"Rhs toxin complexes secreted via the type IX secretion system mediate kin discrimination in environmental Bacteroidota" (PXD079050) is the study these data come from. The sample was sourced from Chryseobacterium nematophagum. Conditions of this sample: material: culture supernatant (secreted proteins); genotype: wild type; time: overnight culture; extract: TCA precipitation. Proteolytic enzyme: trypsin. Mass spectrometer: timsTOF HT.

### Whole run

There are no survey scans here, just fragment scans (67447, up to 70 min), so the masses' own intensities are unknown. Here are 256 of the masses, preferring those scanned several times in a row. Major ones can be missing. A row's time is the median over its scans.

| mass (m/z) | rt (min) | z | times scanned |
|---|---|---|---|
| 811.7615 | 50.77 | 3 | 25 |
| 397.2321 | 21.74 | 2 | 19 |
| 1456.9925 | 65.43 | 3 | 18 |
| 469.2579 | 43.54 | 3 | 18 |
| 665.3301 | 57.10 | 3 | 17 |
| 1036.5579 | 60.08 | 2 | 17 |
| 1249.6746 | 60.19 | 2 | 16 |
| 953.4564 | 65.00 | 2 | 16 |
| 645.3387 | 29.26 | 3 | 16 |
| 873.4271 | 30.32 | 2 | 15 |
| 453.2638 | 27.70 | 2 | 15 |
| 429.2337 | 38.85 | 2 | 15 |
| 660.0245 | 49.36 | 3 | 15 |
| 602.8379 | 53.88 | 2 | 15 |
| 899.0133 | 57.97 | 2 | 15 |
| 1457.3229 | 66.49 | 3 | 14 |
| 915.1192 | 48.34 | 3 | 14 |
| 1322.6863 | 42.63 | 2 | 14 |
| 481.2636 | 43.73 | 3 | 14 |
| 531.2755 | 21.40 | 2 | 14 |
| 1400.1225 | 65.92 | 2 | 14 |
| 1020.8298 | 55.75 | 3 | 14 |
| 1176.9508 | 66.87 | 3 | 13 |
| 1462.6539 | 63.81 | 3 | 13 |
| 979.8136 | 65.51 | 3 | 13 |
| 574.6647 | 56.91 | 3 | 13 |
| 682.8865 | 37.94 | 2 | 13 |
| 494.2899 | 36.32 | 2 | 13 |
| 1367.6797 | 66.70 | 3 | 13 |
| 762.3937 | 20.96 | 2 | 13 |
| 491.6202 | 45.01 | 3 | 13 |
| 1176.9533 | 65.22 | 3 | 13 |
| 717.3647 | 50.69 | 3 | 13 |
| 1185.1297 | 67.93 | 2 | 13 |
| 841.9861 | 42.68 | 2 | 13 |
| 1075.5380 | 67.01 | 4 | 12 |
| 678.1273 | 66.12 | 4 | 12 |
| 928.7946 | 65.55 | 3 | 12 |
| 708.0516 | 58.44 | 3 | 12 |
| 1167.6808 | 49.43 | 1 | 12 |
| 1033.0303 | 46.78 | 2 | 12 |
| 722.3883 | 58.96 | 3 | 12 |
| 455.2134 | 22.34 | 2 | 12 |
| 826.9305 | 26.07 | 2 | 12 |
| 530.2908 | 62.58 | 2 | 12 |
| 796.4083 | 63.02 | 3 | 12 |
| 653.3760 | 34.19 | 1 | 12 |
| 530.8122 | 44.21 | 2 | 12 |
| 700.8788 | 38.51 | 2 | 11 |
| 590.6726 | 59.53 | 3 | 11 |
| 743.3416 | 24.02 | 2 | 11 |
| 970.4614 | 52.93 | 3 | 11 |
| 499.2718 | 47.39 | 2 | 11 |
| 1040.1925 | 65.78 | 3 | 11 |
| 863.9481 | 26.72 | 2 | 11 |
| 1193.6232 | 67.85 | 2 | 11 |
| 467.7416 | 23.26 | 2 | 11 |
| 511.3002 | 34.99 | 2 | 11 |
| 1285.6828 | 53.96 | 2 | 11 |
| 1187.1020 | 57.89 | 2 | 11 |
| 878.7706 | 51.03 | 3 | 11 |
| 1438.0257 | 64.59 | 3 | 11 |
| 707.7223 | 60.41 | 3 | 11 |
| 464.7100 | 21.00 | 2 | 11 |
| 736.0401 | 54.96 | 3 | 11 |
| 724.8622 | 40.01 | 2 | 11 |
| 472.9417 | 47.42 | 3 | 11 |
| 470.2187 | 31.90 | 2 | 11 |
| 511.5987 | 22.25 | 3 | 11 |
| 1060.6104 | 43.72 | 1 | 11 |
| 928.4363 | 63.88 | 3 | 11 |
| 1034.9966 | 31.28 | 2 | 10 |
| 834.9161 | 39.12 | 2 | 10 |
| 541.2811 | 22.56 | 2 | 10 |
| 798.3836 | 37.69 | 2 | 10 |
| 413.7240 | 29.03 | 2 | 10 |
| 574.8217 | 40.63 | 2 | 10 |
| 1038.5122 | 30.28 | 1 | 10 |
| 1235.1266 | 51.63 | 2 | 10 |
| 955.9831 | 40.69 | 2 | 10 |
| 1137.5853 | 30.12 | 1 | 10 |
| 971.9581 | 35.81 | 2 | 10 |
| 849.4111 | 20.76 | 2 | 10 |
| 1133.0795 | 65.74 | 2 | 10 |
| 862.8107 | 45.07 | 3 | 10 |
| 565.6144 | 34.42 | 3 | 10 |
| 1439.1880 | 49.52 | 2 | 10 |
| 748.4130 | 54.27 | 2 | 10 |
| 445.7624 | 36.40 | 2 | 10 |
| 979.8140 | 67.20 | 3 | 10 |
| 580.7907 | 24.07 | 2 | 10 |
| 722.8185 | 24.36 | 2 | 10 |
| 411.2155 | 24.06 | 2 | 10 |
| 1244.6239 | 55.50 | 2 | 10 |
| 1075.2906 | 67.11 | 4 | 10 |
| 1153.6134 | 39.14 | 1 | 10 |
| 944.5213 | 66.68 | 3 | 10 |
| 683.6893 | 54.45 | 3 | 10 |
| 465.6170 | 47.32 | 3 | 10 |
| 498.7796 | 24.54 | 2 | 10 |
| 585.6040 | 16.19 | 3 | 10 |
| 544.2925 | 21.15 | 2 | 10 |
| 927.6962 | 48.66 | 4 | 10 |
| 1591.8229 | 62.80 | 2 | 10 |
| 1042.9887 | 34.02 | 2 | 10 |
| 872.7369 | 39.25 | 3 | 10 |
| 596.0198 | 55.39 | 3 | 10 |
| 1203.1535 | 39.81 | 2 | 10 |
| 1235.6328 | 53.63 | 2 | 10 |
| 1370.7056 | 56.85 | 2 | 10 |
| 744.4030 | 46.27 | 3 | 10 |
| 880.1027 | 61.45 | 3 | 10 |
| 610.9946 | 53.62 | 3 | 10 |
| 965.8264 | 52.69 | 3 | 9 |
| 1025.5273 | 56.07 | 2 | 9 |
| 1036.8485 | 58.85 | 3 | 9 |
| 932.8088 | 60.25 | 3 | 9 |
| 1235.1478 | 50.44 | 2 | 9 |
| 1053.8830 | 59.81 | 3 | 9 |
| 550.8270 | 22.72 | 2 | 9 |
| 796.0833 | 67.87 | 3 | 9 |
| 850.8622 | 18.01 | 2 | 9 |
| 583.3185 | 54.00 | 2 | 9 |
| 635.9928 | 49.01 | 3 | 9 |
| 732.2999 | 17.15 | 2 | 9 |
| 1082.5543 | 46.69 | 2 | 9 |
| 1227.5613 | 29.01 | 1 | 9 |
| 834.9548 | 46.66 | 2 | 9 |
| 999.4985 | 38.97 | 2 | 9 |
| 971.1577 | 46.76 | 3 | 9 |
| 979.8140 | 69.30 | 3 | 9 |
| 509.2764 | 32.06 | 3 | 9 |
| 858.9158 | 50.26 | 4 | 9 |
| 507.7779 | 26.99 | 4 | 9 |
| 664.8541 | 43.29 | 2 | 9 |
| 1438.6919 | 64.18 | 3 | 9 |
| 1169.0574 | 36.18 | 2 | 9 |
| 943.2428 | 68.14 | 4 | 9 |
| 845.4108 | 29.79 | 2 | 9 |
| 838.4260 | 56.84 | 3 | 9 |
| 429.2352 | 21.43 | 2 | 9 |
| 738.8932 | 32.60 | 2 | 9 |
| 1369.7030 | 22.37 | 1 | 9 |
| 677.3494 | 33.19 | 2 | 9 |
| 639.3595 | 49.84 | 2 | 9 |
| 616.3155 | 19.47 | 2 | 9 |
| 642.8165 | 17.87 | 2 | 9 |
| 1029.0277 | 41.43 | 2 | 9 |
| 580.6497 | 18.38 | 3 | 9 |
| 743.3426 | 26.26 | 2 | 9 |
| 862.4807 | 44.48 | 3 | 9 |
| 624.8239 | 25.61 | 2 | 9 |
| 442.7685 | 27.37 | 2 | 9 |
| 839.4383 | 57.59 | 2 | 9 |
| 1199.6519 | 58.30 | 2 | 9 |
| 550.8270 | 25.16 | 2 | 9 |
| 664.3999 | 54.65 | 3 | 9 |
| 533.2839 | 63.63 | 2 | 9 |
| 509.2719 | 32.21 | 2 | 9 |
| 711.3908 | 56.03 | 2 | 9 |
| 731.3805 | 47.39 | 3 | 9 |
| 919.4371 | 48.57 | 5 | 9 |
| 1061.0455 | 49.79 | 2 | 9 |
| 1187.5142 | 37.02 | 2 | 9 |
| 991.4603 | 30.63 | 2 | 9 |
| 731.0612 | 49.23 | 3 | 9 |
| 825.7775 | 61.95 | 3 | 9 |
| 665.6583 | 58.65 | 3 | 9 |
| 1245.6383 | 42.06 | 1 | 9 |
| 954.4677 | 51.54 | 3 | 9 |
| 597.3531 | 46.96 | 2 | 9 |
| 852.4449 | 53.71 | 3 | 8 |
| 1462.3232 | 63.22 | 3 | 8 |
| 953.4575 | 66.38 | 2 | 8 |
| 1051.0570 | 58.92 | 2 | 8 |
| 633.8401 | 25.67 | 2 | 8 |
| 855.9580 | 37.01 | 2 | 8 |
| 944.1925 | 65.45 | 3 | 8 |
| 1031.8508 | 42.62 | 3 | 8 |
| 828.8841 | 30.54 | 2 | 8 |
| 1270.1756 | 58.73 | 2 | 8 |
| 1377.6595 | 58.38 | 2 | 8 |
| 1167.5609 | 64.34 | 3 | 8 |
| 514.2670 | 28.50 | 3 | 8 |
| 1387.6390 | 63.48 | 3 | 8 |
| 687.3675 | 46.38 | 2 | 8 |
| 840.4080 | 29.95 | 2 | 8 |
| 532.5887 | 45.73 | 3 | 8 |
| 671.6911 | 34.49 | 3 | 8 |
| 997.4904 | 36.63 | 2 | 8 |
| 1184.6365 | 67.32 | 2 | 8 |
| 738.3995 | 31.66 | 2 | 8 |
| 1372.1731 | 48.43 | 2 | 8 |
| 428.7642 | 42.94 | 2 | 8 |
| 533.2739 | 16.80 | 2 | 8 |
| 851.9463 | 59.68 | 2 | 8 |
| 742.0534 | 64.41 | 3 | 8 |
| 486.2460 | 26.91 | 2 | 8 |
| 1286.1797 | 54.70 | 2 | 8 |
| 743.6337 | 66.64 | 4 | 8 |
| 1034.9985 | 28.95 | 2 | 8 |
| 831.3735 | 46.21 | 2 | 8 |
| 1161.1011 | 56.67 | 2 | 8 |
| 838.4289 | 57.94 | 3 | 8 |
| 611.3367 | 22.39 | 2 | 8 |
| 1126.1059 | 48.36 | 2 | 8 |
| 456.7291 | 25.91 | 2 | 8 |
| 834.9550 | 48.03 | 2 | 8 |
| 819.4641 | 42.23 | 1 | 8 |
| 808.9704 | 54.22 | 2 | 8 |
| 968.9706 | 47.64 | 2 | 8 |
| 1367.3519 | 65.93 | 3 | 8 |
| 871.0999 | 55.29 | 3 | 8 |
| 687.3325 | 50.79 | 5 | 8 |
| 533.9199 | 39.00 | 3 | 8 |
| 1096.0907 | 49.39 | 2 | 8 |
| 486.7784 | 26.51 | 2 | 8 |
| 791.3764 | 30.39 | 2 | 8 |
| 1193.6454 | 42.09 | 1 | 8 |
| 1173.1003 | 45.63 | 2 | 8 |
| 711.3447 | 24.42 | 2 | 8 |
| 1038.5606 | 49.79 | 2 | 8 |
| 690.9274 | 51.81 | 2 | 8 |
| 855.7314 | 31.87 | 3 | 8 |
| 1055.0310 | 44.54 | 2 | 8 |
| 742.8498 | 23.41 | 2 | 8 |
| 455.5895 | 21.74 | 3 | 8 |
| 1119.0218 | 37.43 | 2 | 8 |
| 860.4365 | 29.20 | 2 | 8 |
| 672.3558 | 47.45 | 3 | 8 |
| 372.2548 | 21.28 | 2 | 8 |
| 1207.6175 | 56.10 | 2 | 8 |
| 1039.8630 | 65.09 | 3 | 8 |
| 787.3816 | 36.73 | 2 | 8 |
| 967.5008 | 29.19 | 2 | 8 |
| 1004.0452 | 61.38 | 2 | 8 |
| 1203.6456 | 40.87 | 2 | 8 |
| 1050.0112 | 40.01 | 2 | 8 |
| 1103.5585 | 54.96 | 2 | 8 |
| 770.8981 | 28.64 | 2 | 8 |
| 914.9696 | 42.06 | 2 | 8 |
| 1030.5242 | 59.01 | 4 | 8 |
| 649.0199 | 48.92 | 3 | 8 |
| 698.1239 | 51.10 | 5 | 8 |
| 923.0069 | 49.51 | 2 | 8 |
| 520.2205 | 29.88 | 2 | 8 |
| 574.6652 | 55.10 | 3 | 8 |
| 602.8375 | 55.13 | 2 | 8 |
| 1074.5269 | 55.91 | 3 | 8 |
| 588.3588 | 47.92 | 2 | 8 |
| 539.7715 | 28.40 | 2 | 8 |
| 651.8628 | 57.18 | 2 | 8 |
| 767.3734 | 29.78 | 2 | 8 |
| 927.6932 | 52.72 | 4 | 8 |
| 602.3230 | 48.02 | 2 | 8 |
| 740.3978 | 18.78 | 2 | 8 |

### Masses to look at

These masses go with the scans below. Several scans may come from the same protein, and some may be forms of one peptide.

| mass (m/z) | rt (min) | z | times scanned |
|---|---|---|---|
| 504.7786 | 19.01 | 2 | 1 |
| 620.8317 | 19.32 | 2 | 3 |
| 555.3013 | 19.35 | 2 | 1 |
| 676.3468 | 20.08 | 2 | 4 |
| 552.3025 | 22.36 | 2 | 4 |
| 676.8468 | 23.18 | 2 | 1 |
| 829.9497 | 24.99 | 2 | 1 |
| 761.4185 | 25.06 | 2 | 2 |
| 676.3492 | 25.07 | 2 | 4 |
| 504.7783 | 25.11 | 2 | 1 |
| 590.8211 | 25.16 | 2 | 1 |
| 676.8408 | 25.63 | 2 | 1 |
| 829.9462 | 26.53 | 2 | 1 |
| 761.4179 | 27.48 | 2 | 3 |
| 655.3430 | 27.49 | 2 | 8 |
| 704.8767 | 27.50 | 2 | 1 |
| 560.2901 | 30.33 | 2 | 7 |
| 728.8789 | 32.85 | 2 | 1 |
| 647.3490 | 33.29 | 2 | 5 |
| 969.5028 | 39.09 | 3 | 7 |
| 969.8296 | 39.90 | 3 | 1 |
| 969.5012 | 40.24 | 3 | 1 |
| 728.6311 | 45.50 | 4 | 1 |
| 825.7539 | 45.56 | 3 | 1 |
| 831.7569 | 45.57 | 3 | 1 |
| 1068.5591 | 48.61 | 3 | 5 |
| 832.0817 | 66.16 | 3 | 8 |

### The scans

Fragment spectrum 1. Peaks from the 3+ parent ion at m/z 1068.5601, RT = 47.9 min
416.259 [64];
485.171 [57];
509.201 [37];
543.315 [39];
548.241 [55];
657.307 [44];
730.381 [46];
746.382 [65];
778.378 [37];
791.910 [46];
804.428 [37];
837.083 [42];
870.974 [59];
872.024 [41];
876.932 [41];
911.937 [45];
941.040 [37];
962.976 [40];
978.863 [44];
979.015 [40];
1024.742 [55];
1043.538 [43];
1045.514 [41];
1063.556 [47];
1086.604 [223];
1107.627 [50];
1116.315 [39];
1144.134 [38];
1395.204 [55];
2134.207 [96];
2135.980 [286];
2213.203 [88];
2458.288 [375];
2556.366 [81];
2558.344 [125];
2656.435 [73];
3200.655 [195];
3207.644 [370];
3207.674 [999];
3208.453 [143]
What it could be:
1) VGDEFVVSSAKNIESVEVIDGSGRVVN[Deamidated]QIR | possible
2) VGDEFVVSSAKNIESVEVIDGSGRVVNQ[Deamidated]IR | unlikely
The doubt is over which residue is modified.
Protein: T9SS C-terminal target domain-containing protein (D1632_04965, A0A3M7LFJ5), if the peptide is right
Peak labels for the first candidate: 416.259 (y3); 548.241 (b5); 746.382 (b7); 1086.604 (y10); 2213.203 (y20); 2458.288 (y23); 2656.435 (y25)

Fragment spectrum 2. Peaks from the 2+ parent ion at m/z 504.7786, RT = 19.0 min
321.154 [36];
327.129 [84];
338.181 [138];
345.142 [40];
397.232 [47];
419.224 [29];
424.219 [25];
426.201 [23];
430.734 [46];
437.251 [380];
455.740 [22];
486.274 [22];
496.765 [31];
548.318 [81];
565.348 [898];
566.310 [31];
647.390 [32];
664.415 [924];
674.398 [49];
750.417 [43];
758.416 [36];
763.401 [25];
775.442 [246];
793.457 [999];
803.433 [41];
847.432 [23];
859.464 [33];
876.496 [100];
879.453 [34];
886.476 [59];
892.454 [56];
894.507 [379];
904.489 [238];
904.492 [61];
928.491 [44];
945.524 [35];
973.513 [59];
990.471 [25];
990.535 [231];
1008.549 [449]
What it could be:
1) NTEVKVYR | confident
Protein: T9SS C-terminal target domain-containing protein (D1632_04965, A0A3M7LFJ5)
Peak labels: 321.154 (y2-NH3); 327.129 (b3-H2O); 338.181 (y2); 345.142 (b3); 397.232 (y6++); 426.201 (b4-H2O); 437.251 (y3); 548.318 (y4-NH3); 565.348 (y4); 647.390 (y5-NH3); 664.415 (y5); 775.442 (y6-H2O); 793.457 (y6); 876.496 (y7-H2O); 894.507 (y7); 1008.549 (precursor)

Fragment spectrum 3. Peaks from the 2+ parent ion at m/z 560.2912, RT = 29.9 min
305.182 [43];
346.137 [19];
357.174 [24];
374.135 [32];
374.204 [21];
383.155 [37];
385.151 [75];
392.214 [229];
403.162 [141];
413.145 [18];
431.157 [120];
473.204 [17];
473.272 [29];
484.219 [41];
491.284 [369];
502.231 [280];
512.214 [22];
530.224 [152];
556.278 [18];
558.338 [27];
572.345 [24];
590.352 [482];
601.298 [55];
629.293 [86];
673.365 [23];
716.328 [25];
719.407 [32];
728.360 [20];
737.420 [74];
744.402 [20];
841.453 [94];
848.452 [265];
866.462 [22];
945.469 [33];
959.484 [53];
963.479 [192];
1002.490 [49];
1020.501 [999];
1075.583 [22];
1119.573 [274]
What it could be:
1) VGD[Dehydrated]EFVVSSAK | likely
2) VGDE[Dehydrated]FVVSSAK | unlikely
The doubt is over which residue is modified.
Protein: T9SS C-terminal target domain-containing protein (D1632_04965, A0A3M7LFJ5)
Peak labels for the first candidate: 305.182 (y3); 374.135 (D[Dehydrated]EF internal); 374.204 (y4-H2O); 383.155 (b4); 392.214 (y4); 431.157 (GD[Dehydrated]EF internal); 473.204 (D[Dehydrated]EFV internal); 473.272 (y5-H2O); 491.284 (y5); 502.231 (a5); 512.214 (b5-H2O); 530.224 (b5); 572.345 (y6-H2O); 590.352 (y6); 601.298 (a6); 629.293 (b6); 719.407 (y7-H2O); 728.360 (b7); 737.420 (y7); 848.452 (y8-H2O); 866.462 (y8); 945.469 (y9-H2O); 963.479 (y9); 1002.490 (y10-H2O); 1020.501 (y10); 1119.573 (precursor)

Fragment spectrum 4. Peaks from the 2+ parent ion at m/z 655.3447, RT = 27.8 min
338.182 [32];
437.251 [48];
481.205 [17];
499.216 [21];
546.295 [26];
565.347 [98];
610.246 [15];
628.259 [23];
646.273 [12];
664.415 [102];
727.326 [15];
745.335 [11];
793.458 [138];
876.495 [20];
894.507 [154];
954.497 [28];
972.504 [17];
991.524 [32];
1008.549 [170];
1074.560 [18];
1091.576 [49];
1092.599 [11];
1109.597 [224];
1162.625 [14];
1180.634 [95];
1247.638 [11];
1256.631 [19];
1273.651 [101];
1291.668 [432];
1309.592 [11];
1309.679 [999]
Relative to scan 2, the neutral mass is about 301.13 Da heavier. Shared peaks include that scan's y2, y3, y4, y5, y6 and y7. Shifted by that mass: scan 2's b3 to 646.273 (b6 here).
What it could be:
1) EATNTEVKVYR | confident
Protein: T9SS C-terminal target domain-containing protein (D1632_04965, A0A3M7LFJ5)
Peak labels: 338.182 (y2); 437.251 (y3); 499.216 (b5-H2O); 546.295 (y9-H2O++); 565.347 (y4); 628.259 (b6-H2O); 646.273 (b6); 664.415 (y5); 727.326 (b7-H2O); 745.335 (b7); 793.458 (y6); 876.495 (y7-H2O); 894.507 (y7); 954.497 (b9-H2O); 972.504 (b9); 991.524 (y8-NH3); 1008.549 (y8); 1091.576 (y9-H2O); 1109.597 (y9); 1162.625 (y10-H2O); 1180.634 (y10); 1309.679 (precursor)

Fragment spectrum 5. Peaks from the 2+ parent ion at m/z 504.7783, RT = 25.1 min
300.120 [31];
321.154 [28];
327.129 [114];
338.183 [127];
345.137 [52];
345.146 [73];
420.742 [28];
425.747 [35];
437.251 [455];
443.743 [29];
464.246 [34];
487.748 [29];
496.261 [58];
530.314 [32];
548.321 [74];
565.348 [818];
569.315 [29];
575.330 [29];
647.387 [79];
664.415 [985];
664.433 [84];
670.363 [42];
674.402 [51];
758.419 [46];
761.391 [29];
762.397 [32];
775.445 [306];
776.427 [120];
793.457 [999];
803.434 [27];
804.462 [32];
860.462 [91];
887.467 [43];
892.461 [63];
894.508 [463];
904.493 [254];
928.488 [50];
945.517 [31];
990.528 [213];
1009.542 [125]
The same precursor as scan 2, but 6 min later. Recurring here: that scan's b3, y2, y3, y4, y5, y6 and y7.
What it could be:
1) NTEVKVYR | confident
Protein: T9SS C-terminal target domain-containing protein (D1632_04965, A0A3M7LFJ5)
Peak labels: 321.154 (y2-NH3); 327.129 (b3-H2O); 338.183 (y2); 345.137 (b3); 437.251 (y3); 496.261 (precursor-NH3++); 548.321 (y4-NH3); 565.348 (y4); 647.387 (y5-NH3); 664.415 (y5); 775.445 (y6-H2O); 776.427 (y6-NH3); 793.457 (y6); 894.508 (y7)

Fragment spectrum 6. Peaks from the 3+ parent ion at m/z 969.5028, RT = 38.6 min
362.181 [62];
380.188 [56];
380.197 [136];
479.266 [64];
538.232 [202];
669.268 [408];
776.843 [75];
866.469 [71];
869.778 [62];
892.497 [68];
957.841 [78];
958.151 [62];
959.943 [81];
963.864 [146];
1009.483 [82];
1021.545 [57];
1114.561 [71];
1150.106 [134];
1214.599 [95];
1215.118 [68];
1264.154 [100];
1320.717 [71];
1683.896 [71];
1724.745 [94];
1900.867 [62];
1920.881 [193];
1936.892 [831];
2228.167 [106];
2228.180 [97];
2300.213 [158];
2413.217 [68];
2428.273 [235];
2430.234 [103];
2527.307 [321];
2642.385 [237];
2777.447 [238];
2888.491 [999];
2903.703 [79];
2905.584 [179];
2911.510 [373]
What it could be:
1) EHLVEATNTEVKVYRVGDEFVVSSAK | probable
Protein: T9SS C-terminal target domain-containing protein (D1632_04965, A0A3M7LFJ5)
Peak labels: 362.181 (b3-H2O); 380.197 (b3); 479.266 (b4); 866.469 (y8); 1114.561 (y20++); 1150.106 (y21++); 1214.599 (y22++); 1264.154 (y23++); 1320.717 (y24++); 1683.896 (y15); 2228.167 (y20); 2428.273 (y22); 2527.307 (y23); 2777.447 (y25)
Likely co-fragmented peptide: IVDGSGGGGGGNQLVMC[Carbamidomethyl]GSSK/2 at m/z 968.95, with 538.232 (y5); 669.268 (y6); 1009.483 (y9); 1724.745 (y19)

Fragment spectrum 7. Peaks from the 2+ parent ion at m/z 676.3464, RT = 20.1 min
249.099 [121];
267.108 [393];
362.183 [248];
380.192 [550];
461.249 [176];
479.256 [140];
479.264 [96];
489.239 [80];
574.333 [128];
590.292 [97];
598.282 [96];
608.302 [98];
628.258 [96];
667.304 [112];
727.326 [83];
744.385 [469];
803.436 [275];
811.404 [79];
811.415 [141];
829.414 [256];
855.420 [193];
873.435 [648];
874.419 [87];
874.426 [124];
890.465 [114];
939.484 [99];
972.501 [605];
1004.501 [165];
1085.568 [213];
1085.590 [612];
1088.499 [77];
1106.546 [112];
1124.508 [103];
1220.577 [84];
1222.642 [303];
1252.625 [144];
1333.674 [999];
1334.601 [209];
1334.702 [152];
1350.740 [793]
What it could be:
1) EHLVEATNT[Dehydrated]EVK | possible
2) EHLVEAT[Dehydrated]NTEVK | possible
3) EHLVEATNTE[Dehydrated]VK | unlikely
The doubt is over which residue is modified.
Protein: T9SS C-terminal target domain-containing protein (D1632_04965, A0A3M7LFJ5)
Peak labels for the first candidate: 249.099 (b2-H2O); 267.108 (b2); 362.183 (b3-H2O); 380.192 (b3); 461.249 (b4-H2O); 479.264 (b4); 489.239 (b9++); 590.292 (b5-H2O); 608.302 (b5); 744.385 (y7); 855.420 (y8-H2O); 873.435 (y8); 972.501 (y9); 1085.590 (y10); 1088.499 (b10-H2O); 1222.642 (y11)

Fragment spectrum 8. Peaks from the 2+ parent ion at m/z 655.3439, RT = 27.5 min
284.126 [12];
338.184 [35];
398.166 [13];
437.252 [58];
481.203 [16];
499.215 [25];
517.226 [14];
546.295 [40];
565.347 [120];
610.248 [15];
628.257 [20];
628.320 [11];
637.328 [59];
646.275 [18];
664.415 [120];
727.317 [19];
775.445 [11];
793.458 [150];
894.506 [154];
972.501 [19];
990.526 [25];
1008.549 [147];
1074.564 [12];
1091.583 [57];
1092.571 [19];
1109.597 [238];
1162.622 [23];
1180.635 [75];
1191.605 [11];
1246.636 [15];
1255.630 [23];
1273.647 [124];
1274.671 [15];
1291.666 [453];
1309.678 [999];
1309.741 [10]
The same precursor as scan 4 and at about the same time. The peaks in common include that scan's y3, y4, y5, y6, y7, y8, y9 and y10.
What it could be:
1) EATNTEVKVYR | confident
Protein: T9SS C-terminal target domain-containing protein (D1632_04965, A0A3M7LFJ5)
Peak labels: 284.126 (b3-H2O); 338.184 (y2); 398.166 (b4-H2O); 437.252 (y3); 499.215 (b5-H2O); 517.226 (b5); 546.295 (y9-H2O++); 565.347 (y4); 628.257 (b6-H2O); 646.275 (b6); 664.415 (y5); 775.445 (y6-H2O); 793.458 (y6); 894.506 (y7); 972.501 (b9); 1008.549 (y8); 1091.583 (y9-H2O); 1092.571 (y9-NH3); 1109.597 (y9); 1162.622 (y10-H2O); 1180.635 (y10); 1309.678 (precursor)

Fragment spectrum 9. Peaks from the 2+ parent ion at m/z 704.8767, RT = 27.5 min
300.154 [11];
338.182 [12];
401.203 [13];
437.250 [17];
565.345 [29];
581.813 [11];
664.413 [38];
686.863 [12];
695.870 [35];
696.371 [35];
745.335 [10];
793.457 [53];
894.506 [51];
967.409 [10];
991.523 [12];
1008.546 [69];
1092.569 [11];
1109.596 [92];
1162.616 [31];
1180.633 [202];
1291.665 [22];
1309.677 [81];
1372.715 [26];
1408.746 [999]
Against scan 4, this peptide measures about 99.06 Da heavier. Shared peaks include that scan's y3, y4, y5, y6, y7, y8, y9 and y10. Moved by the same mass: scan 4's b6 to 745.335 (b7 here).
What it could be:
1) VEATNTEVKVYR | confident
Protein: T9SS C-terminal target domain-containing protein (D1632_04965, A0A3M7LFJ5)
Peak labels: 300.154 (b3); 338.182 (y2); 401.203 (b4); 437.250 (y3); 565.345 (y4); 581.813 (y10-H2O++); 664.413 (y5); 695.870 (precursor-H2O++); 696.371 (precursor-H2O++ isotope); 745.335 (b7); 793.457 (y6); 894.506 (y7); 991.523 (y8-NH3); 1008.546 (y8); 1092.569 (y9-NH3); 1109.596 (y9); 1162.616 (y10-H2O); 1180.633 (y10); 1291.665 (y11-H2O); 1309.677 (y11); 1408.746 (precursor)

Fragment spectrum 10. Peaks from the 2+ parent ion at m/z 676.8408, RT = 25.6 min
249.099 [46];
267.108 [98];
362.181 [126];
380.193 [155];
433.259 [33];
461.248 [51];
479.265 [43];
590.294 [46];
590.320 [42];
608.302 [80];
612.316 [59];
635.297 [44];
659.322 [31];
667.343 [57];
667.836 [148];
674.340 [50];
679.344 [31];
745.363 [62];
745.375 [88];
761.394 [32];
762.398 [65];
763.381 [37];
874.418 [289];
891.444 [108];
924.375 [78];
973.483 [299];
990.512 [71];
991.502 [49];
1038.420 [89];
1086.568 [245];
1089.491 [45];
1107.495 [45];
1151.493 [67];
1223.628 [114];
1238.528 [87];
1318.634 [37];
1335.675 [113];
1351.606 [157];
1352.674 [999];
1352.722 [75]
Against scan 6, this peptide measures about 1553.82 Da lighter. Shared peaks include that scan's b3 and b4. Shifted by that mass: scan 6's y20 to 674.340 (y6 here), y23 to 973.483 (y9 here), y25 to 1223.628 (y11 here).
What it could be:
1) EHLVEATN[Ammonia-loss]TEVK | possible
Protein: T9SS C-terminal target domain-containing protein (D1632_04965, A0A3M7LFJ5), if the peptide is right
Peak labels: 249.099 (b2-H2O); 267.108 (b2); 362.181 (b3-H2O); 380.193 (b3); 461.248 (b4-H2O); 479.265 (b4); 590.294 (b5-H2O); 608.302 (b5); 612.316 (y11++); 667.836 (precursor-H2O++); 674.340 (y6); 679.344 (b6); 745.375 (y7); 874.418 (y8); 973.483 (y9); 1086.568 (y10); 1089.491 (b10-H2O); 1107.495 (b10); 1223.628 (y11); 1352.674 (precursor)

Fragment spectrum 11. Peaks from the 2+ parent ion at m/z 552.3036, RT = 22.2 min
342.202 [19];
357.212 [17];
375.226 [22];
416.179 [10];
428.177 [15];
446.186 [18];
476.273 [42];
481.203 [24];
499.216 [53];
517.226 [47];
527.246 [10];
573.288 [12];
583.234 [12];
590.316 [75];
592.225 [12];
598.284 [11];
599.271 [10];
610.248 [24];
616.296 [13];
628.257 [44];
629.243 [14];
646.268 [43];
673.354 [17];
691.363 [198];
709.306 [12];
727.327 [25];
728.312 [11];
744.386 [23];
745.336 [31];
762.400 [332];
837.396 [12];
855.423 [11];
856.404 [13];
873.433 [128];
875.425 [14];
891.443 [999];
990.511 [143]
What it could be:
1) LVEATNTEVK | confident
Protein: T9SS C-terminal target domain-containing protein (D1632_04965, A0A3M7LFJ5)
Peak labels: 342.202 (b3); 357.212 (y3-H2O); 375.226 (y3); 416.179 (EATN internal); 446.186 (TNTE internal); 476.273 (y4); 573.288 (y5-NH3); 590.316 (y5); 673.354 (y6-H2O); 691.363 (y6); 744.386 (y7-H2O); 762.400 (y7); 873.433 (y8-H2O); 891.443 (y8); 990.511 (y9)

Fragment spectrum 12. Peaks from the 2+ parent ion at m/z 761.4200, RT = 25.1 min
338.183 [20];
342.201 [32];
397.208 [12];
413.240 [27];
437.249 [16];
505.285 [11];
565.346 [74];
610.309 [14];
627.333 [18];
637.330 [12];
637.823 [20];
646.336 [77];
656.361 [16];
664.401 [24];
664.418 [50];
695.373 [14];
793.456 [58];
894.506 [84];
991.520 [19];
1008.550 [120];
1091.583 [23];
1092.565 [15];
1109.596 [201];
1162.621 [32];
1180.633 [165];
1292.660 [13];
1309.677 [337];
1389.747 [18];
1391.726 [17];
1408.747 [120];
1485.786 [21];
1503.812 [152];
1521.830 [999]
Relative to scan 9, the neutral mass is about 113.09 Da heavier. The peaks in common include scan 9's y4, y5, y6, y7, y8, y9, y10 and y11. Shifted by that mass: that scan's b3 to 413.240 (b4 here).
What it could be:
1) LVEATNTEVKVYR | confident
Protein: T9SS C-terminal target domain-containing protein (D1632_04965, A0A3M7LFJ5)
Peak labels: 338.183 (y2); 342.201 (b3); 413.240 (b4); 437.249 (y3); 565.346 (y4); 646.336 (y11-H2O++); 664.418 (y5); 793.456 (y6); 894.506 (y7); 991.520 (y8-NH3); 1008.550 (y8); 1091.583 (y9-H2O); 1092.565 (y9-NH3); 1109.596 (y9); 1162.621 (y10-H2O); 1180.633 (y10); 1292.660 (y11-NH3); 1309.677 (y11); 1391.726 (y12-NH3); 1408.747 (y12); 1521.830 (precursor)

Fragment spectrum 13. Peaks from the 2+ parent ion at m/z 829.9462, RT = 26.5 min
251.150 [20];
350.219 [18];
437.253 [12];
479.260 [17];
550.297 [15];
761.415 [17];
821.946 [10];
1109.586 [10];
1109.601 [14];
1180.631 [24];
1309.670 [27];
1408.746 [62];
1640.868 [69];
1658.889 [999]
Relative to scan 12, this peptide measures about 137.05 Da heavier. Recurring here: scan 12's y3, y9, y10, y11 and y12. Shifted by that mass: scan 12's b3 to 479.260 (b4 here), b4 to 550.297 (b5 here).
What it could be:
1) HLVEATNTEVKVYR | probable
Protein: T9SS C-terminal target domain-containing protein (D1632_04965, A0A3M7LFJ5)
Peak labels: 251.150 (b2); 350.219 (b3); 437.253 (y3); 479.260 (b4); 550.297 (b5); 761.415 (y13++); 1109.601 (y9); 1180.631 (y10); 1309.670 (y11); 1408.746 (y12); 1658.889 (precursor)

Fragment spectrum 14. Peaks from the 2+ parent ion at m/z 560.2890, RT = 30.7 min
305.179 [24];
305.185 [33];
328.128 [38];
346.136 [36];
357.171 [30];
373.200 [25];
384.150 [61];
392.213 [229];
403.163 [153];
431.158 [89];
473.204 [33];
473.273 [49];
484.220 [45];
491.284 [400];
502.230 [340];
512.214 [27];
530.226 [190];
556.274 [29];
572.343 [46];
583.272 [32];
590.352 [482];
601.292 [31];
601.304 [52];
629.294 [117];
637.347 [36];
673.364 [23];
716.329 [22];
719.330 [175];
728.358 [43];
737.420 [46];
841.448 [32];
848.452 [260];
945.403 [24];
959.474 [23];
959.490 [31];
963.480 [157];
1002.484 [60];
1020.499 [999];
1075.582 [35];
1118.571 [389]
What it could be:
1) VGDE[Dehydrated]FVVSSAK | likely
2) VGD[Dehydrated]EFVVSSAK | unlikely
The doubt is over which residue is modified.
Protein: T9SS C-terminal target domain-containing protein (D1632_04965, A0A3M7LFJ5)
Peak labels for the first candidate: 305.179 (y3); 392.213 (y4); 431.158 (GDE[Dehydrated]F internal); 473.204 (DE[Dehydrated]FV internal); 473.273 (y5-H2O); 491.284 (y5); 502.230 (a5); 512.214 (b5-H2O); 530.226 (b5); 572.343 (y6-H2O); 590.352 (y6); 629.294 (b6); 728.358 (b7); 737.420 (y7); 848.452 (y8); 963.480 (y9); 1002.484 (y10-H2O); 1020.499 (y10)

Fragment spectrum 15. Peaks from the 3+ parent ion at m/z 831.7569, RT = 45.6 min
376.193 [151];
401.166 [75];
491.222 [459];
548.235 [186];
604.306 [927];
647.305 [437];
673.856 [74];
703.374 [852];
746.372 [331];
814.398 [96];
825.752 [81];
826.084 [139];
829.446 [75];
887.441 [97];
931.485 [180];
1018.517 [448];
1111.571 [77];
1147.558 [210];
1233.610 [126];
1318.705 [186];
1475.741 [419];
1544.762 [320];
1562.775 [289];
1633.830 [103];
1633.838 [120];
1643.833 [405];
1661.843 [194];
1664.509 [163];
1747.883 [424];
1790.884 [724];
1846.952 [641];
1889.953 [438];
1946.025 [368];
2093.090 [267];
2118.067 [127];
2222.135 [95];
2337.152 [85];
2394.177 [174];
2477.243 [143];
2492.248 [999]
What it could be:
1) VGDEFVVSSAKNIESVEVIDGSGR | confident
Protein: T9SS C-terminal target domain-containing protein (D1632_04965, A0A3M7LFJ5)
Peak labels: 376.193 (y4); 401.166 (b4); 491.222 (y5); 548.235 (b5); 604.306 (y6); 647.305 (b6); 673.856 (b13++); 703.374 (y7); 746.372 (b7); 825.752 (precursor-H2O+++); 826.084 (precursor-NH3+++); 931.485 (y9); 1018.517 (y10); 1111.571 (y21++); 1147.558 (y11); 1233.610 (b12); 1475.741 (b14); 1544.762 (b15-H2O); 1562.775 (b15); 1633.838 (a16); 1643.833 (b16-H2O); 1661.843 (b16); 1747.883 (y17); 1790.884 (b17); 1846.952 (y18); 1889.953 (b18); 1946.025 (y19); 2093.090 (y20); 2118.067 (b20); 2222.135 (y21); 2337.152 (y22); 2394.177 (y23)

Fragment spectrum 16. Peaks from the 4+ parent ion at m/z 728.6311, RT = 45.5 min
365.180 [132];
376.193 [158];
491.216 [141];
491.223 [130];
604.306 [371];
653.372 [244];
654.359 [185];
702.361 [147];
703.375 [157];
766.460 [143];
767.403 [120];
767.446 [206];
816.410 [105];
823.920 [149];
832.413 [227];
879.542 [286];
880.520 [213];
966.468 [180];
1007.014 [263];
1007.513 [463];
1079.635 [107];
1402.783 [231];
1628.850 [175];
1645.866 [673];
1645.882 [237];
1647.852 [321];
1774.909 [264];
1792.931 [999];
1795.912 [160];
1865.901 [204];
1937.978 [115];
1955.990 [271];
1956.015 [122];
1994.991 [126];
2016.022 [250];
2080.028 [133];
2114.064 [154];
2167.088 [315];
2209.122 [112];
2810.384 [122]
Relative to scan 15, the neutral mass is about 418.25 Da heavier. Recurring here: that scan's y4, y5, y6 and y7. Shifted by that mass: scan 15's b5 to 966.468 (b8 here), b17 to 2209.122 (b20 here).
What it could be:
1) VYRVGDEFVVSSAKNIESVEVIDGSGR | possible
Protein: T9SS C-terminal target domain-containing protein (D1632_04965, A0A3M7LFJ5), if the peptide is right
Peak labels: 376.193 (y4); 491.223 (y5); 604.306 (y6); 703.375 (y7); 832.413 (y8); 966.468 (b8); 2209.122 (b20)

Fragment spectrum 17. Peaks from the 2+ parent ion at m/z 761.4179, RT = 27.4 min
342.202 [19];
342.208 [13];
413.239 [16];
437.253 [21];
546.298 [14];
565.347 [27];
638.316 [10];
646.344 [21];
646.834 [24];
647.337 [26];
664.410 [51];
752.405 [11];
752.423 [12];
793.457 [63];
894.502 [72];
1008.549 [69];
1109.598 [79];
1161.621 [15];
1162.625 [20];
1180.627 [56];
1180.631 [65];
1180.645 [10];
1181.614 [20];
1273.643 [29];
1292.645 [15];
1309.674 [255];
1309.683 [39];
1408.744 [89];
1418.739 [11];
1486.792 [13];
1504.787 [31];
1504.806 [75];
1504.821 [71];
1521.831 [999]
Same precursor as scan 12, but 2 min later. Recurring here: that scan's y5, y6, y7, y8, y9, y10, y11 and y12.
What it could be:
1) LVEATNTEVKVYR | confident
Protein: T9SS C-terminal target domain-containing protein (D1632_04965, A0A3M7LFJ5)
Peak labels: 342.202 (b3); 413.239 (b4); 437.253 (y3); 546.298 (y9-H2O++); 565.347 (y4); 646.344 (y11-H2O++); 646.834 (y11-NH3++); 647.337 (y11-NH3++ isotope); 664.410 (y5); 752.405 (precursor-H2O++); 793.457 (y6); 894.502 (y7); 1008.549 (y8); 1109.598 (y9); 1162.625 (y10-H2O); 1180.631 (y10); 1292.645 (y11-NH3); 1309.674 (y11); 1408.744 (y12); 1521.831 (precursor)

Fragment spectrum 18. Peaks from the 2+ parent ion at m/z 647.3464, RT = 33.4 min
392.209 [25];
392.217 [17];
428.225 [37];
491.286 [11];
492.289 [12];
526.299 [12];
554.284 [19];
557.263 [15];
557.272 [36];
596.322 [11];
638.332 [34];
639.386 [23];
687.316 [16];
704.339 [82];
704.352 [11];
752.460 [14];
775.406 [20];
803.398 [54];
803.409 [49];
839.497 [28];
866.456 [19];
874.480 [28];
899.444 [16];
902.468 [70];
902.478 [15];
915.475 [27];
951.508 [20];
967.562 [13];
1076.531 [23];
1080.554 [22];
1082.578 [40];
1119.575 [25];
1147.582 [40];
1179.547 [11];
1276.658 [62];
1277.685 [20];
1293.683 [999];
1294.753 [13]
What it could be:
1) RVGDEFVVSSAK | confident
Protein: T9SS C-terminal target domain-containing protein (D1632_04965, A0A3M7LFJ5)
Peak labels: 392.217 (y4); 428.225 (b4); 491.286 (y5); 557.272 (b5); 638.332 (precursor-H2O++); 687.316 (b6-NH3); 704.339 (b6); 803.409 (b7); 866.456 (y8); 874.480 (a8); 902.468 (b8); 1076.531 (b10); 1119.575 (y11-H2O); 1147.582 (b11); 1293.683 (precursor)

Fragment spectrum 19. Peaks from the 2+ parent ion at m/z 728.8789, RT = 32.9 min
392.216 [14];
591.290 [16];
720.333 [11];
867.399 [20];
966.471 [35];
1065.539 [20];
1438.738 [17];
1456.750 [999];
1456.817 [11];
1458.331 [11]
Relative to scan 18, the neutral mass is about 163.07 Da heavier. The peaks in common include scan 18's y4. Shifted by that mass: scan 18's b4 to 591.290 (b5 here), b5 to 720.333 (b6 here), b6 to 867.399 (b7 here), b7 to 966.471 (b8 here), b8 to 1065.539 (b9 here).
What it could be:
1) YRVGDEFVVSSAK | probable
Protein: T9SS C-terminal target domain-containing protein (D1632_04965, A0A3M7LFJ5)
Peak labels: 392.216 (y4); 591.290 (b5); 720.333 (b6); 867.399 (b7); 966.471 (b8); 1065.539 (b9); 1456.750 (precursor)

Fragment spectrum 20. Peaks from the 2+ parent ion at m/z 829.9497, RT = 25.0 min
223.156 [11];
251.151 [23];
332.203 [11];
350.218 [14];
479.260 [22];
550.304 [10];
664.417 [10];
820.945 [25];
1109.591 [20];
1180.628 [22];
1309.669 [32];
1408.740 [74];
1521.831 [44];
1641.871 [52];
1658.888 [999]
Same precursor as scan 13, but 2 min earlier. Recurring here: scan 13's b2, b3, b4, b5, y9, y10, y11 and y12.
What it could be:
1) HLVEATNTEVKVYR | probable
Protein: T9SS C-terminal target domain-containing protein (D1632_04965, A0A3M7LFJ5)
Peak labels: 223.156 (a2); 251.151 (b2); 332.203 (b3-H2O); 350.218 (b3); 479.260 (b4); 550.304 (b5); 664.417 (y5); 820.945 (precursor-H2O++); 1109.591 (y9); 1180.628 (y10); 1309.669 (y11); 1408.740 (y12); 1521.831 (y13); 1658.888 (precursor)

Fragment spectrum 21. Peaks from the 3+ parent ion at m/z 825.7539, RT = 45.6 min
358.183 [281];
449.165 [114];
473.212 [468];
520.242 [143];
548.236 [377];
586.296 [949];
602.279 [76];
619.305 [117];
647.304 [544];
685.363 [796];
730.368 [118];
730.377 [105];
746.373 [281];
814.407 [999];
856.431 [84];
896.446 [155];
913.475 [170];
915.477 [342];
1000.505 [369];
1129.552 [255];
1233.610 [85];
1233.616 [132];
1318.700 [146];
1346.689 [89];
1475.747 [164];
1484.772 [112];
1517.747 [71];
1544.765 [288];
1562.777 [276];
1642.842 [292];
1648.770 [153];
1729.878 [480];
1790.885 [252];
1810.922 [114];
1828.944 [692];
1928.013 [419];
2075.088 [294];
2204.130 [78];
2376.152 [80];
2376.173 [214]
Compared with scan 15, the neutral mass is about 18.01 Da lighter. Recurring here: that scan's b5, b6, b7, b12, b14, b15 and b17. Shifted by that mass: scan 15's y4 to 358.183, y5 to 473.212, y6 to 586.296, y7 to 685.363, y9 to 913.475.
What it could be:
1) VGDEFVVSSAKNIESVEVIDGS[Dehydrated]GR | likely
Protein: T9SS C-terminal target domain-containing protein (D1632_04965, A0A3M7LFJ5), if the peptide is right
Peak labels: 358.183 (y4); 449.165 (GDEF internal); 473.212 (y5); 520.242 (a5); 548.236 (b5); 586.296 (y6); 619.305 (a6); 647.304 (b6); 685.363 (y7); 746.373 (b7); 814.407 (y8); 856.431 (y17-H2O++); 896.446 (y9-NH3); 913.475 (y9); 1000.505 (y10); 1129.552 (y11); 1233.610 (b12); 1318.700 (a13); 1346.689 (b13); 1475.747 (b14); 1484.772 (y14); 1544.765 (b15-H2O); 1562.777 (b15); 1642.842 (y16); 1729.878 (y17); 1790.885 (b17); 1810.922 (y18-H2O); 1828.944 (y18); 1928.013 (y19); 2075.088 (y20); 2204.130 (y21); 2376.173 (y23)

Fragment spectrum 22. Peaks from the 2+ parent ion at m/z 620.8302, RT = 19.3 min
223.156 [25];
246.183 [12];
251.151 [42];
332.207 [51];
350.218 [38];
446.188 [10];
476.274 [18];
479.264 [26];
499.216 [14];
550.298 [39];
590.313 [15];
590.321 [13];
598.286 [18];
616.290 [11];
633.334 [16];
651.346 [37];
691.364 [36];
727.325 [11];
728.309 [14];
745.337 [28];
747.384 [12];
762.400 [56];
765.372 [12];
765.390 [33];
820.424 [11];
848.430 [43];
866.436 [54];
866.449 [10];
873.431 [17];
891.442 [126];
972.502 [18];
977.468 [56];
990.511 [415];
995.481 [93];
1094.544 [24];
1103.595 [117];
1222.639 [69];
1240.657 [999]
Against scan 11, the neutral mass is about 137.05 Da heavier. The peaks in common include that scan's y4, y5, y6, y7, y8 and y9. Shifted by that mass: that scan's b3 to 479.264 (b4 here).
What it could be:
1) HLVEATNTEVK | confident
Protein: T9SS C-terminal target domain-containing protein (D1632_04965, A0A3M7LFJ5)
Peak labels: 223.156 (a2); 246.183 (y2); 251.151 (b2); 332.207 (b3-H2O); 350.218 (b3); 446.188 (TNTE internal); 476.274 (y4); 479.264 (b4); 550.298 (b5); 590.313 (y5); 633.334 (b6-H2O); 651.346 (b6); 691.364 (y6); 747.384 (b7-H2O); 762.400 (y7); 765.390 (b7); 848.430 (b8-H2O); 866.436 (b8); 873.431 (y8-H2O); 891.442 (y8); 972.502 (y9-H2O); 977.468 (b9-H2O); 990.511 (y9); 995.481 (b9); 1094.544 (b10); 1103.595 (y10); 1240.657 (precursor)

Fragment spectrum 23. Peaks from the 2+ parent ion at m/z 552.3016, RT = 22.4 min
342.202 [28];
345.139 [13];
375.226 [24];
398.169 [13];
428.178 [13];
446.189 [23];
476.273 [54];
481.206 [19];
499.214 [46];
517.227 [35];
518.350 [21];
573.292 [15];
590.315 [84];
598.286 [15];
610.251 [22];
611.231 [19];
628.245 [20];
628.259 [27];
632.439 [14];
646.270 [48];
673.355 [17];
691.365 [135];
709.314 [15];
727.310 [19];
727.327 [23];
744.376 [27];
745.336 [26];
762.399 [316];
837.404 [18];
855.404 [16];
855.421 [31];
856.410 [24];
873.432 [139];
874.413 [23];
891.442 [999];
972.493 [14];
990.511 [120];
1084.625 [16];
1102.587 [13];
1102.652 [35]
Same precursor as scan 11 and at about the same time. Recurring here: that scan's b3, y3, y4, y5, y6, y7, y8 and y9.
What it could be:
1) LVEATNTEVK | confident
Protein: T9SS C-terminal target domain-containing protein (D1632_04965, A0A3M7LFJ5)
Peak labels: 342.202 (b3); 345.139 (NTE internal); 375.226 (y3); 446.189 (TNTE internal); 476.273 (y4); 573.292 (y5-NH3); 590.315 (y5); 673.355 (y6-H2O); 691.365 (y6); 762.399 (y7); 873.432 (y8-H2O); 874.413 (y8-NH3); 891.442 (y8); 972.493 (y9-H2O); 990.511 (y9)

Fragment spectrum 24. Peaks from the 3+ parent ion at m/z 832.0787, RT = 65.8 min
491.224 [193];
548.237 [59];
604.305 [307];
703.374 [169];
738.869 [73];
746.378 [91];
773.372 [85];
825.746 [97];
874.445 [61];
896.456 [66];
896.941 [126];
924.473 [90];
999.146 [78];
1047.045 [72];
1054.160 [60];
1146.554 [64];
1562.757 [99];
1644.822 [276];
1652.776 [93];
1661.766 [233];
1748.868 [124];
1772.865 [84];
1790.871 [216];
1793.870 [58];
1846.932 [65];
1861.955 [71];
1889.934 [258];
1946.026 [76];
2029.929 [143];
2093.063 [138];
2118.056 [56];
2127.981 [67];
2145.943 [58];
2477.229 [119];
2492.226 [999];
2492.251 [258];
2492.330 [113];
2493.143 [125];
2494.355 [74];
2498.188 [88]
What it could be:
1) VGDEFVVSSAKN[Deamidated]IESVEVIDGSGR | possible
Protein: T9SS C-terminal target domain-containing protein (D1632_04965, A0A3M7LFJ5), if the peptide is right
Peak labels: 491.224 (y5); 548.237 (b5); 604.305 (y6); 703.374 (y7); 738.869 (b14++); 746.378 (b7); 773.372 (b15-H2O++); 924.473 (y18++); 1644.822 (b16-H2O); 1748.868 (y17)

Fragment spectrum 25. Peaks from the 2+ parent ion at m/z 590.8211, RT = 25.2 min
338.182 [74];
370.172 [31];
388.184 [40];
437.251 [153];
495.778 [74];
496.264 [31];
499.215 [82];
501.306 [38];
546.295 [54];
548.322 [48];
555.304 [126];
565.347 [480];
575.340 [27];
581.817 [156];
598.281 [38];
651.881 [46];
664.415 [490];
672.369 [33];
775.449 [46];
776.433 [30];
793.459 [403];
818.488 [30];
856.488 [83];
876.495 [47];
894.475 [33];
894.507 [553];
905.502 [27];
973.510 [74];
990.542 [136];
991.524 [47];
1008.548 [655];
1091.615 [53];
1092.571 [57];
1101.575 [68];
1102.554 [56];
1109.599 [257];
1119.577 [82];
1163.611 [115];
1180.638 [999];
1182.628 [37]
Compared with scan 8, the neutral mass is about 129.05 Da lighter. The peaks in common include scan 8's y2, y3, y4, y5, y6, y7, y8 and y9. Moved by the same mass: that scan's b5 to 388.184 (b4 here).
What it could be:
1) ATNTEVKVYR | confident
Protein: T9SS C-terminal target domain-containing protein (D1632_04965, A0A3M7LFJ5)
Peak labels: 338.182 (y2); 370.172 (b4-H2O); 388.184 (b4); 437.251 (y3); 495.778 (y8-H2O++); 496.264 (y8-NH3++); 499.215 (b5-H2O); 546.295 (y9-H2O++); 548.322 (y4-NH3); 555.304 (y9++); 565.347 (y4); 581.817 (precursor-H2O++); 598.281 (b6-H2O); 664.415 (y5); 775.449 (y6-H2O); 776.433 (y6-NH3); 793.459 (y6); 876.495 (y7-H2O); 894.507 (y7); 990.542 (y8-H2O); 991.524 (y8-NH3); 1008.548 (y8); 1092.571 (y9-NH3); 1109.599 (y9); 1180.638 (precursor)

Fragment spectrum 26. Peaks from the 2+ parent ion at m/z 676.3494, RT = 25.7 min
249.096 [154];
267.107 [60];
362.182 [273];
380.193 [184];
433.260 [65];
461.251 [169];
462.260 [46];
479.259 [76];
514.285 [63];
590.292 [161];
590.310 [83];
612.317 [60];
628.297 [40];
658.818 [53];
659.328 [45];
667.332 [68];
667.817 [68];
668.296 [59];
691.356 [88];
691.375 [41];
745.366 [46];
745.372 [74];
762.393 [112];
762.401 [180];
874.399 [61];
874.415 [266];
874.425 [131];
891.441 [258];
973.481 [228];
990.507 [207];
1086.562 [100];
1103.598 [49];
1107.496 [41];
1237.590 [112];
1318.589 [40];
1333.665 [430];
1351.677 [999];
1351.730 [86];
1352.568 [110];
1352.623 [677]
Relative to scan 22, the neutral mass is about 111.04 Da heavier. Recurring here: scan 22's y5, y6, y7, y8, y9 and y10. Moved by the same mass: that scan's b2 to 362.182 (b3 here), b3 to 461.251 (b4 here), b4 to 590.292 (b5 here).
What it could be:
1) E[Dehydrated]HLVEATNTEVK | likely
2) EHLVE[Dehydrated]ATNTEVK | unlikely
The doubt is over which residue is modified.
Protein: T9SS C-terminal target domain-containing protein (D1632_04965, A0A3M7LFJ5)
Peak labels for the first candidate: 249.096 (b2); 362.182 (b3); 461.251 (b4); 479.259 (HLVE internal); 590.292 (b5); 590.310 (y5); 612.317 (y11-NH3++); 667.332 (precursor-H2O++); 691.356 (y6); 745.372 (y7-NH3); 762.401 (y7); 874.415 (y8-NH3); 891.441 (y8); 973.481 (y9-NH3); 990.507 (y9); 1086.562 (y10-NH3); 1103.598 (y10); 1351.677 (precursor)

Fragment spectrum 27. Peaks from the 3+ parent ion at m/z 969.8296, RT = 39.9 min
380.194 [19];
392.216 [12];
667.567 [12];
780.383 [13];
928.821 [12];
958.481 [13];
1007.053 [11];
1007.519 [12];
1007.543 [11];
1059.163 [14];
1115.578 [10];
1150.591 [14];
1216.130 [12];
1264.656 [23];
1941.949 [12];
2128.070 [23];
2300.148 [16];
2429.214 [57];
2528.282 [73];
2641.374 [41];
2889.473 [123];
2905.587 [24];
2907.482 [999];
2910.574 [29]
What it could be:
1) EHLVEATN[Deamidated]TEVKVYRVGDEFVVSSAK | unlikely
Protein: T9SS C-terminal target domain-containing protein (D1632_04965, A0A3M7LFJ5), if the peptide is right
Peak labels: 380.194 (b3); 392.216 (y4); 780.383 (b7); 1007.053 (y18++); 1150.591 (y21++); 1264.656 (y23++); 2128.070 (y19); 2300.148 (y21); 2429.214 (y22); 2528.282 (y23); 2641.374 (y24); 2907.482 (precursor)

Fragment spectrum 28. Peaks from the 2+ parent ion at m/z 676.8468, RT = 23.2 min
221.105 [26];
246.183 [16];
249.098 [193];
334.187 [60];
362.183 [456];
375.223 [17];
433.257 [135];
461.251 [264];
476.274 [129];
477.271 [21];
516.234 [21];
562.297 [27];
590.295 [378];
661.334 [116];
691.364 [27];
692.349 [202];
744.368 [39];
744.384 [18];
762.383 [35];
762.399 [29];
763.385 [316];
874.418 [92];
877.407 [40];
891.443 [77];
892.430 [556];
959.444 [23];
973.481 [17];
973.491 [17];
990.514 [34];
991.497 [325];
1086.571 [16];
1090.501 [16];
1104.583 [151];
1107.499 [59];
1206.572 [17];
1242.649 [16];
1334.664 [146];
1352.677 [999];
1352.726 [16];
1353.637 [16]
What it could be: no reliable match

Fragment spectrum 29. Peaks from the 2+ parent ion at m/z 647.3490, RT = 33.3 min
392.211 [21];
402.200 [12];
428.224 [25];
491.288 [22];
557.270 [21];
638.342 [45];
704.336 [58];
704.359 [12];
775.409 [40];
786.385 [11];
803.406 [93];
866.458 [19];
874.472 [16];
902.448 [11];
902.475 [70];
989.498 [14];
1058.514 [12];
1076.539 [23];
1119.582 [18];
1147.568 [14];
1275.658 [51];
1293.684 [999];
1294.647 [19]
The same precursor as scan 18 and at about the same time. Recurring here: that scan's b6, b7, b8, b10, b11, y4, y5 and y8.
What it could be:
1) RVGDEFVVSSAK | confident
Protein: T9SS C-terminal target domain-containing protein (D1632_04965, A0A3M7LFJ5)
Peak labels: 392.211 (y4); 402.200 (b7++); 428.224 (b4); 491.288 (y5); 557.270 (b5); 638.342 (precursor-H2O++); 704.336 (b6); 775.409 (a7); 786.385 (b7-NH3); 803.406 (b7); 866.458 (y8); 874.472 (a8); 902.475 (b8); 989.498 (b9); 1058.514 (b10-H2O); 1076.539 (b10); 1119.582 (y11-H2O); 1147.568 (b11); 1293.684 (precursor)

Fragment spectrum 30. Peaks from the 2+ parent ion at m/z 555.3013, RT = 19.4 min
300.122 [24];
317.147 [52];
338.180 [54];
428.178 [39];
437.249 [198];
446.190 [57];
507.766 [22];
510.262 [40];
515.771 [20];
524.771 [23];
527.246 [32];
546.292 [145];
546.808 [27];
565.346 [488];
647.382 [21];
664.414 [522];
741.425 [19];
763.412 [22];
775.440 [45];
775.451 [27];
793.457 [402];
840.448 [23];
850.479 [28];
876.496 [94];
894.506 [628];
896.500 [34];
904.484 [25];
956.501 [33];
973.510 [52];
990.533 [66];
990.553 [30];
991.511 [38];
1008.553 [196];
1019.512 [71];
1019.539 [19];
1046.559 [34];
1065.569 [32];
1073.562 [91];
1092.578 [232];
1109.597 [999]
Relative to scan 25, this peptide measures about 71.04 Da lighter. The peaks in common include scan 25's y2, y3, y4, y5, y6, y7 and y8. Moved by the same mass: that scan's b4 to 317.147 (b3 here).
What it could be:
1) TNTEVKVYR | confident
Protein: T9SS C-terminal target domain-containing protein (D1632_04965, A0A3M7LFJ5)
Peak labels: 300.122 (b3-NH3); 317.147 (b3); 338.180 (y2); 428.178 (b4-H2O); 437.249 (y3); 446.190 (b4); 527.246 (b5-H2O); 546.292 (precursor-H2O++); 565.346 (y4); 647.382 (y5-NH3); 664.414 (y5); 775.451 (y6-H2O); 793.457 (y6); 876.496 (y7-H2O); 894.506 (y7); 990.533 (y8-H2O); 991.511 (y8-NH3); 1008.553 (y8); 1109.597 (precursor)

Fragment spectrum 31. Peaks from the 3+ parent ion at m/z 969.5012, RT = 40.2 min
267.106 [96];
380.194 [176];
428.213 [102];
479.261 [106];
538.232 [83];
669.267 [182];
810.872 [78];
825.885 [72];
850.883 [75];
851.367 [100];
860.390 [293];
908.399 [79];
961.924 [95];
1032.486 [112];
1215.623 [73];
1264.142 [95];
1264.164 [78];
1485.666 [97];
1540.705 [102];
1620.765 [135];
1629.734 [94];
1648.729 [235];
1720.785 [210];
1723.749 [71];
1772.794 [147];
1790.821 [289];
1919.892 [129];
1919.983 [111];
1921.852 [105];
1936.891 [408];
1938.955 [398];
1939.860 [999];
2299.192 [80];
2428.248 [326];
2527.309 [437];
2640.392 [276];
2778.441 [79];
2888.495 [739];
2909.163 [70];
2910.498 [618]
The same precursor as scan 6, but 2 min later. Recurring here: that scan's b3, b4, y22, y23 and y23++.
What it could be:
1) EHLVEATNTEVKVYRVGDEFVVSSAK | possible
Protein: T9SS C-terminal target domain-containing protein (D1632_04965, A0A3M7LFJ5), if the peptide is right
Peak labels: 267.106 (b2); 380.194 (b3); 479.261 (b4); 1264.164 (y23++); 2299.192 (y21); 2428.248 (y22); 2527.309 (y23); 2640.392 (y24)

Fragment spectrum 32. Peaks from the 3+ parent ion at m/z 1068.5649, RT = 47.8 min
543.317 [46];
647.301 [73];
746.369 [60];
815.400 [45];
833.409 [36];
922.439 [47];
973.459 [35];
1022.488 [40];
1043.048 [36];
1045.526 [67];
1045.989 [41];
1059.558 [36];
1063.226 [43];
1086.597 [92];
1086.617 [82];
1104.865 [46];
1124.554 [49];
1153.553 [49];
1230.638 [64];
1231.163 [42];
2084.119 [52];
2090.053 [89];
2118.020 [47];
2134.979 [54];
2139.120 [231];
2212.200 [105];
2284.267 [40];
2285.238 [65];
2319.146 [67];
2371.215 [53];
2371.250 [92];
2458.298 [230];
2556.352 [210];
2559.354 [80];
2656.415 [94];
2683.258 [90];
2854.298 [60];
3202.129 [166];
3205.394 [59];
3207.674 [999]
What it could be:
1) VGDEFVVSSAKNIESVEVIDGSGRVVNQ[Deamidated]IR | possible
2) VGDEFVVSSAKNIESVEVIDGSGRVVN[Deamidated]QIR | unlikely
3) VGDEFVVSSAKN[Deamidated]IESVEVIDGSGRVVNQIR | unlikely
The doubt is over which residue is modified.
Protein: T9SS C-terminal target domain-containing protein (D1632_04965, A0A3M7LFJ5), if the peptide is right
Peak labels for the first candidate: 647.301 (b6); 746.369 (b7); 833.409 (b8); 973.459 (b10-H2O); 1043.048 (y19++); 1086.597 (y10); 2319.146 (b23); 2371.250 (y22); 2458.298 (y23); 2656.415 (y25)

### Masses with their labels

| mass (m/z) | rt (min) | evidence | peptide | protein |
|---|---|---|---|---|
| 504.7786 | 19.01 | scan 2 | NTEVKVYR | T9SS C-terminal target domain-containing protein (A0A3M7LFJ5) |
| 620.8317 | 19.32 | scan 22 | HLVEATNTEVK | T9SS C-terminal target domain-containing protein (A0A3M7LFJ5) |
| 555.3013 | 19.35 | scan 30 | TNTEVKVYR | T9SS C-terminal target domain-containing protein (A0A3M7LFJ5) |
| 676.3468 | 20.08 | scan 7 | EHLVEATNT[Dehydrated]EVK (site uncertain) | T9SS C-terminal target domain-containing protein (A0A3M7LFJ5) |
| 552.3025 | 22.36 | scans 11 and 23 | LVEATNTEVK | T9SS C-terminal target domain-containing protein (A0A3M7LFJ5) |
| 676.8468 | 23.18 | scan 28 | no label | - |
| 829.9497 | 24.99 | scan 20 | HLVEATNTEVKVYR | T9SS C-terminal target domain-containing protein (A0A3M7LFJ5) |
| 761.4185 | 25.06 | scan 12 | LVEATNTEVKVYR | T9SS C-terminal target domain-containing protein (A0A3M7LFJ5) |
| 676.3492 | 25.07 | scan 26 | E[Dehydrated]HLVEATNTEVK (site uncertain) | T9SS C-terminal target domain-containing protein (A0A3M7LFJ5) |
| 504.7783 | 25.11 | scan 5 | NTEVKVYR | T9SS C-terminal target domain-containing protein (A0A3M7LFJ5) |
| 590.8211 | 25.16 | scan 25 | ATNTEVKVYR | T9SS C-terminal target domain-containing protein (A0A3M7LFJ5) |
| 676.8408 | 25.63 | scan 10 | EHLVEATN[Ammonia-loss]TEVK (uncertain) | T9SS C-terminal target domain-containing protein (A0A3M7LFJ5), if the peptide is right |
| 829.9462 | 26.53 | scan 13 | HLVEATNTEVKVYR | T9SS C-terminal target domain-containing protein (A0A3M7LFJ5) |
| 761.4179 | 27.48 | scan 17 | LVEATNTEVKVYR | T9SS C-terminal target domain-containing protein (A0A3M7LFJ5) |
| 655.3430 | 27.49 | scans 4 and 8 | EATNTEVKVYR | T9SS C-terminal target domain-containing protein (A0A3M7LFJ5) |
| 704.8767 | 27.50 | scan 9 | VEATNTEVKVYR | T9SS C-terminal target domain-containing protein (A0A3M7LFJ5) |
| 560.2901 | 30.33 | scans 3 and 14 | VGDE[Dehydrated]FVVSSAK (site uncertain) | T9SS C-terminal target domain-containing protein (A0A3M7LFJ5) |
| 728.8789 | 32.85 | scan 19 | YRVGDEFVVSSAK | T9SS C-terminal target domain-containing protein (A0A3M7LFJ5) |
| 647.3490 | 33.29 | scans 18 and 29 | RVGDEFVVSSAK | T9SS C-terminal target domain-containing protein (A0A3M7LFJ5) |
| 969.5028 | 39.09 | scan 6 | EHLVEATNTEVKVYRVGDEFVVSSAK | T9SS C-terminal target domain-containing protein (A0A3M7LFJ5) |
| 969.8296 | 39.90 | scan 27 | EHLVEATN[Deamidated]TEVKVYRVGDEFVVSSAK (only a guess) | T9SS C-terminal target domain-containing protein (A0A3M7LFJ5), if the peptide is right |
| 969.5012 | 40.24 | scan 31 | EHLVEATNTEVKVYRVGDEFVVSSAK (uncertain) | T9SS C-terminal target domain-containing protein (A0A3M7LFJ5), if the peptide is right |
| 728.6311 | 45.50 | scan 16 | VYRVGDEFVVSSAKNIESVEVIDGSGR (uncertain) | T9SS C-terminal target domain-containing protein (A0A3M7LFJ5), if the peptide is right |
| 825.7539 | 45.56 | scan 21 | VGDEFVVSSAKNIESVEVIDGS[Dehydrated]GR (uncertain) | T9SS C-terminal target domain-containing protein (A0A3M7LFJ5), if the peptide is right |
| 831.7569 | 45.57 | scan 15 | VGDEFVVSSAKNIESVEVIDGSGR | T9SS C-terminal target domain-containing protein (A0A3M7LFJ5) |
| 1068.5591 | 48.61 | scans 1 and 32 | VGDEFVVSSAKNIESVEVIDGSGRVVN[Deamidated]QIR (only a guess) | T9SS C-terminal target domain-containing protein (A0A3M7LFJ5), if the peptide is right |
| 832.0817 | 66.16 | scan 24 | VGDEFVVSSAKN[Deamidated]IESVEVIDGSGR (only a guess) | T9SS C-terminal target domain-containing protein (A0A3M7LFJ5), if the peptide is right |

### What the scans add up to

- Scans 2, 3, 4, 5, 6, 7, 8, 9, 11, 12, 13, 14, 15, 17, 18, 19, 20, 22, 23, 25, 26, 29 and 30: 15 peptides of T9SS C-terminal target domain-containing protein (D1632_04965, A0A3M7LFJ5). These scans cover residues 729-767 of its 806 residues. Scans 1, 10, 16, 21, 24, 27, 31 and 32 may belong here too.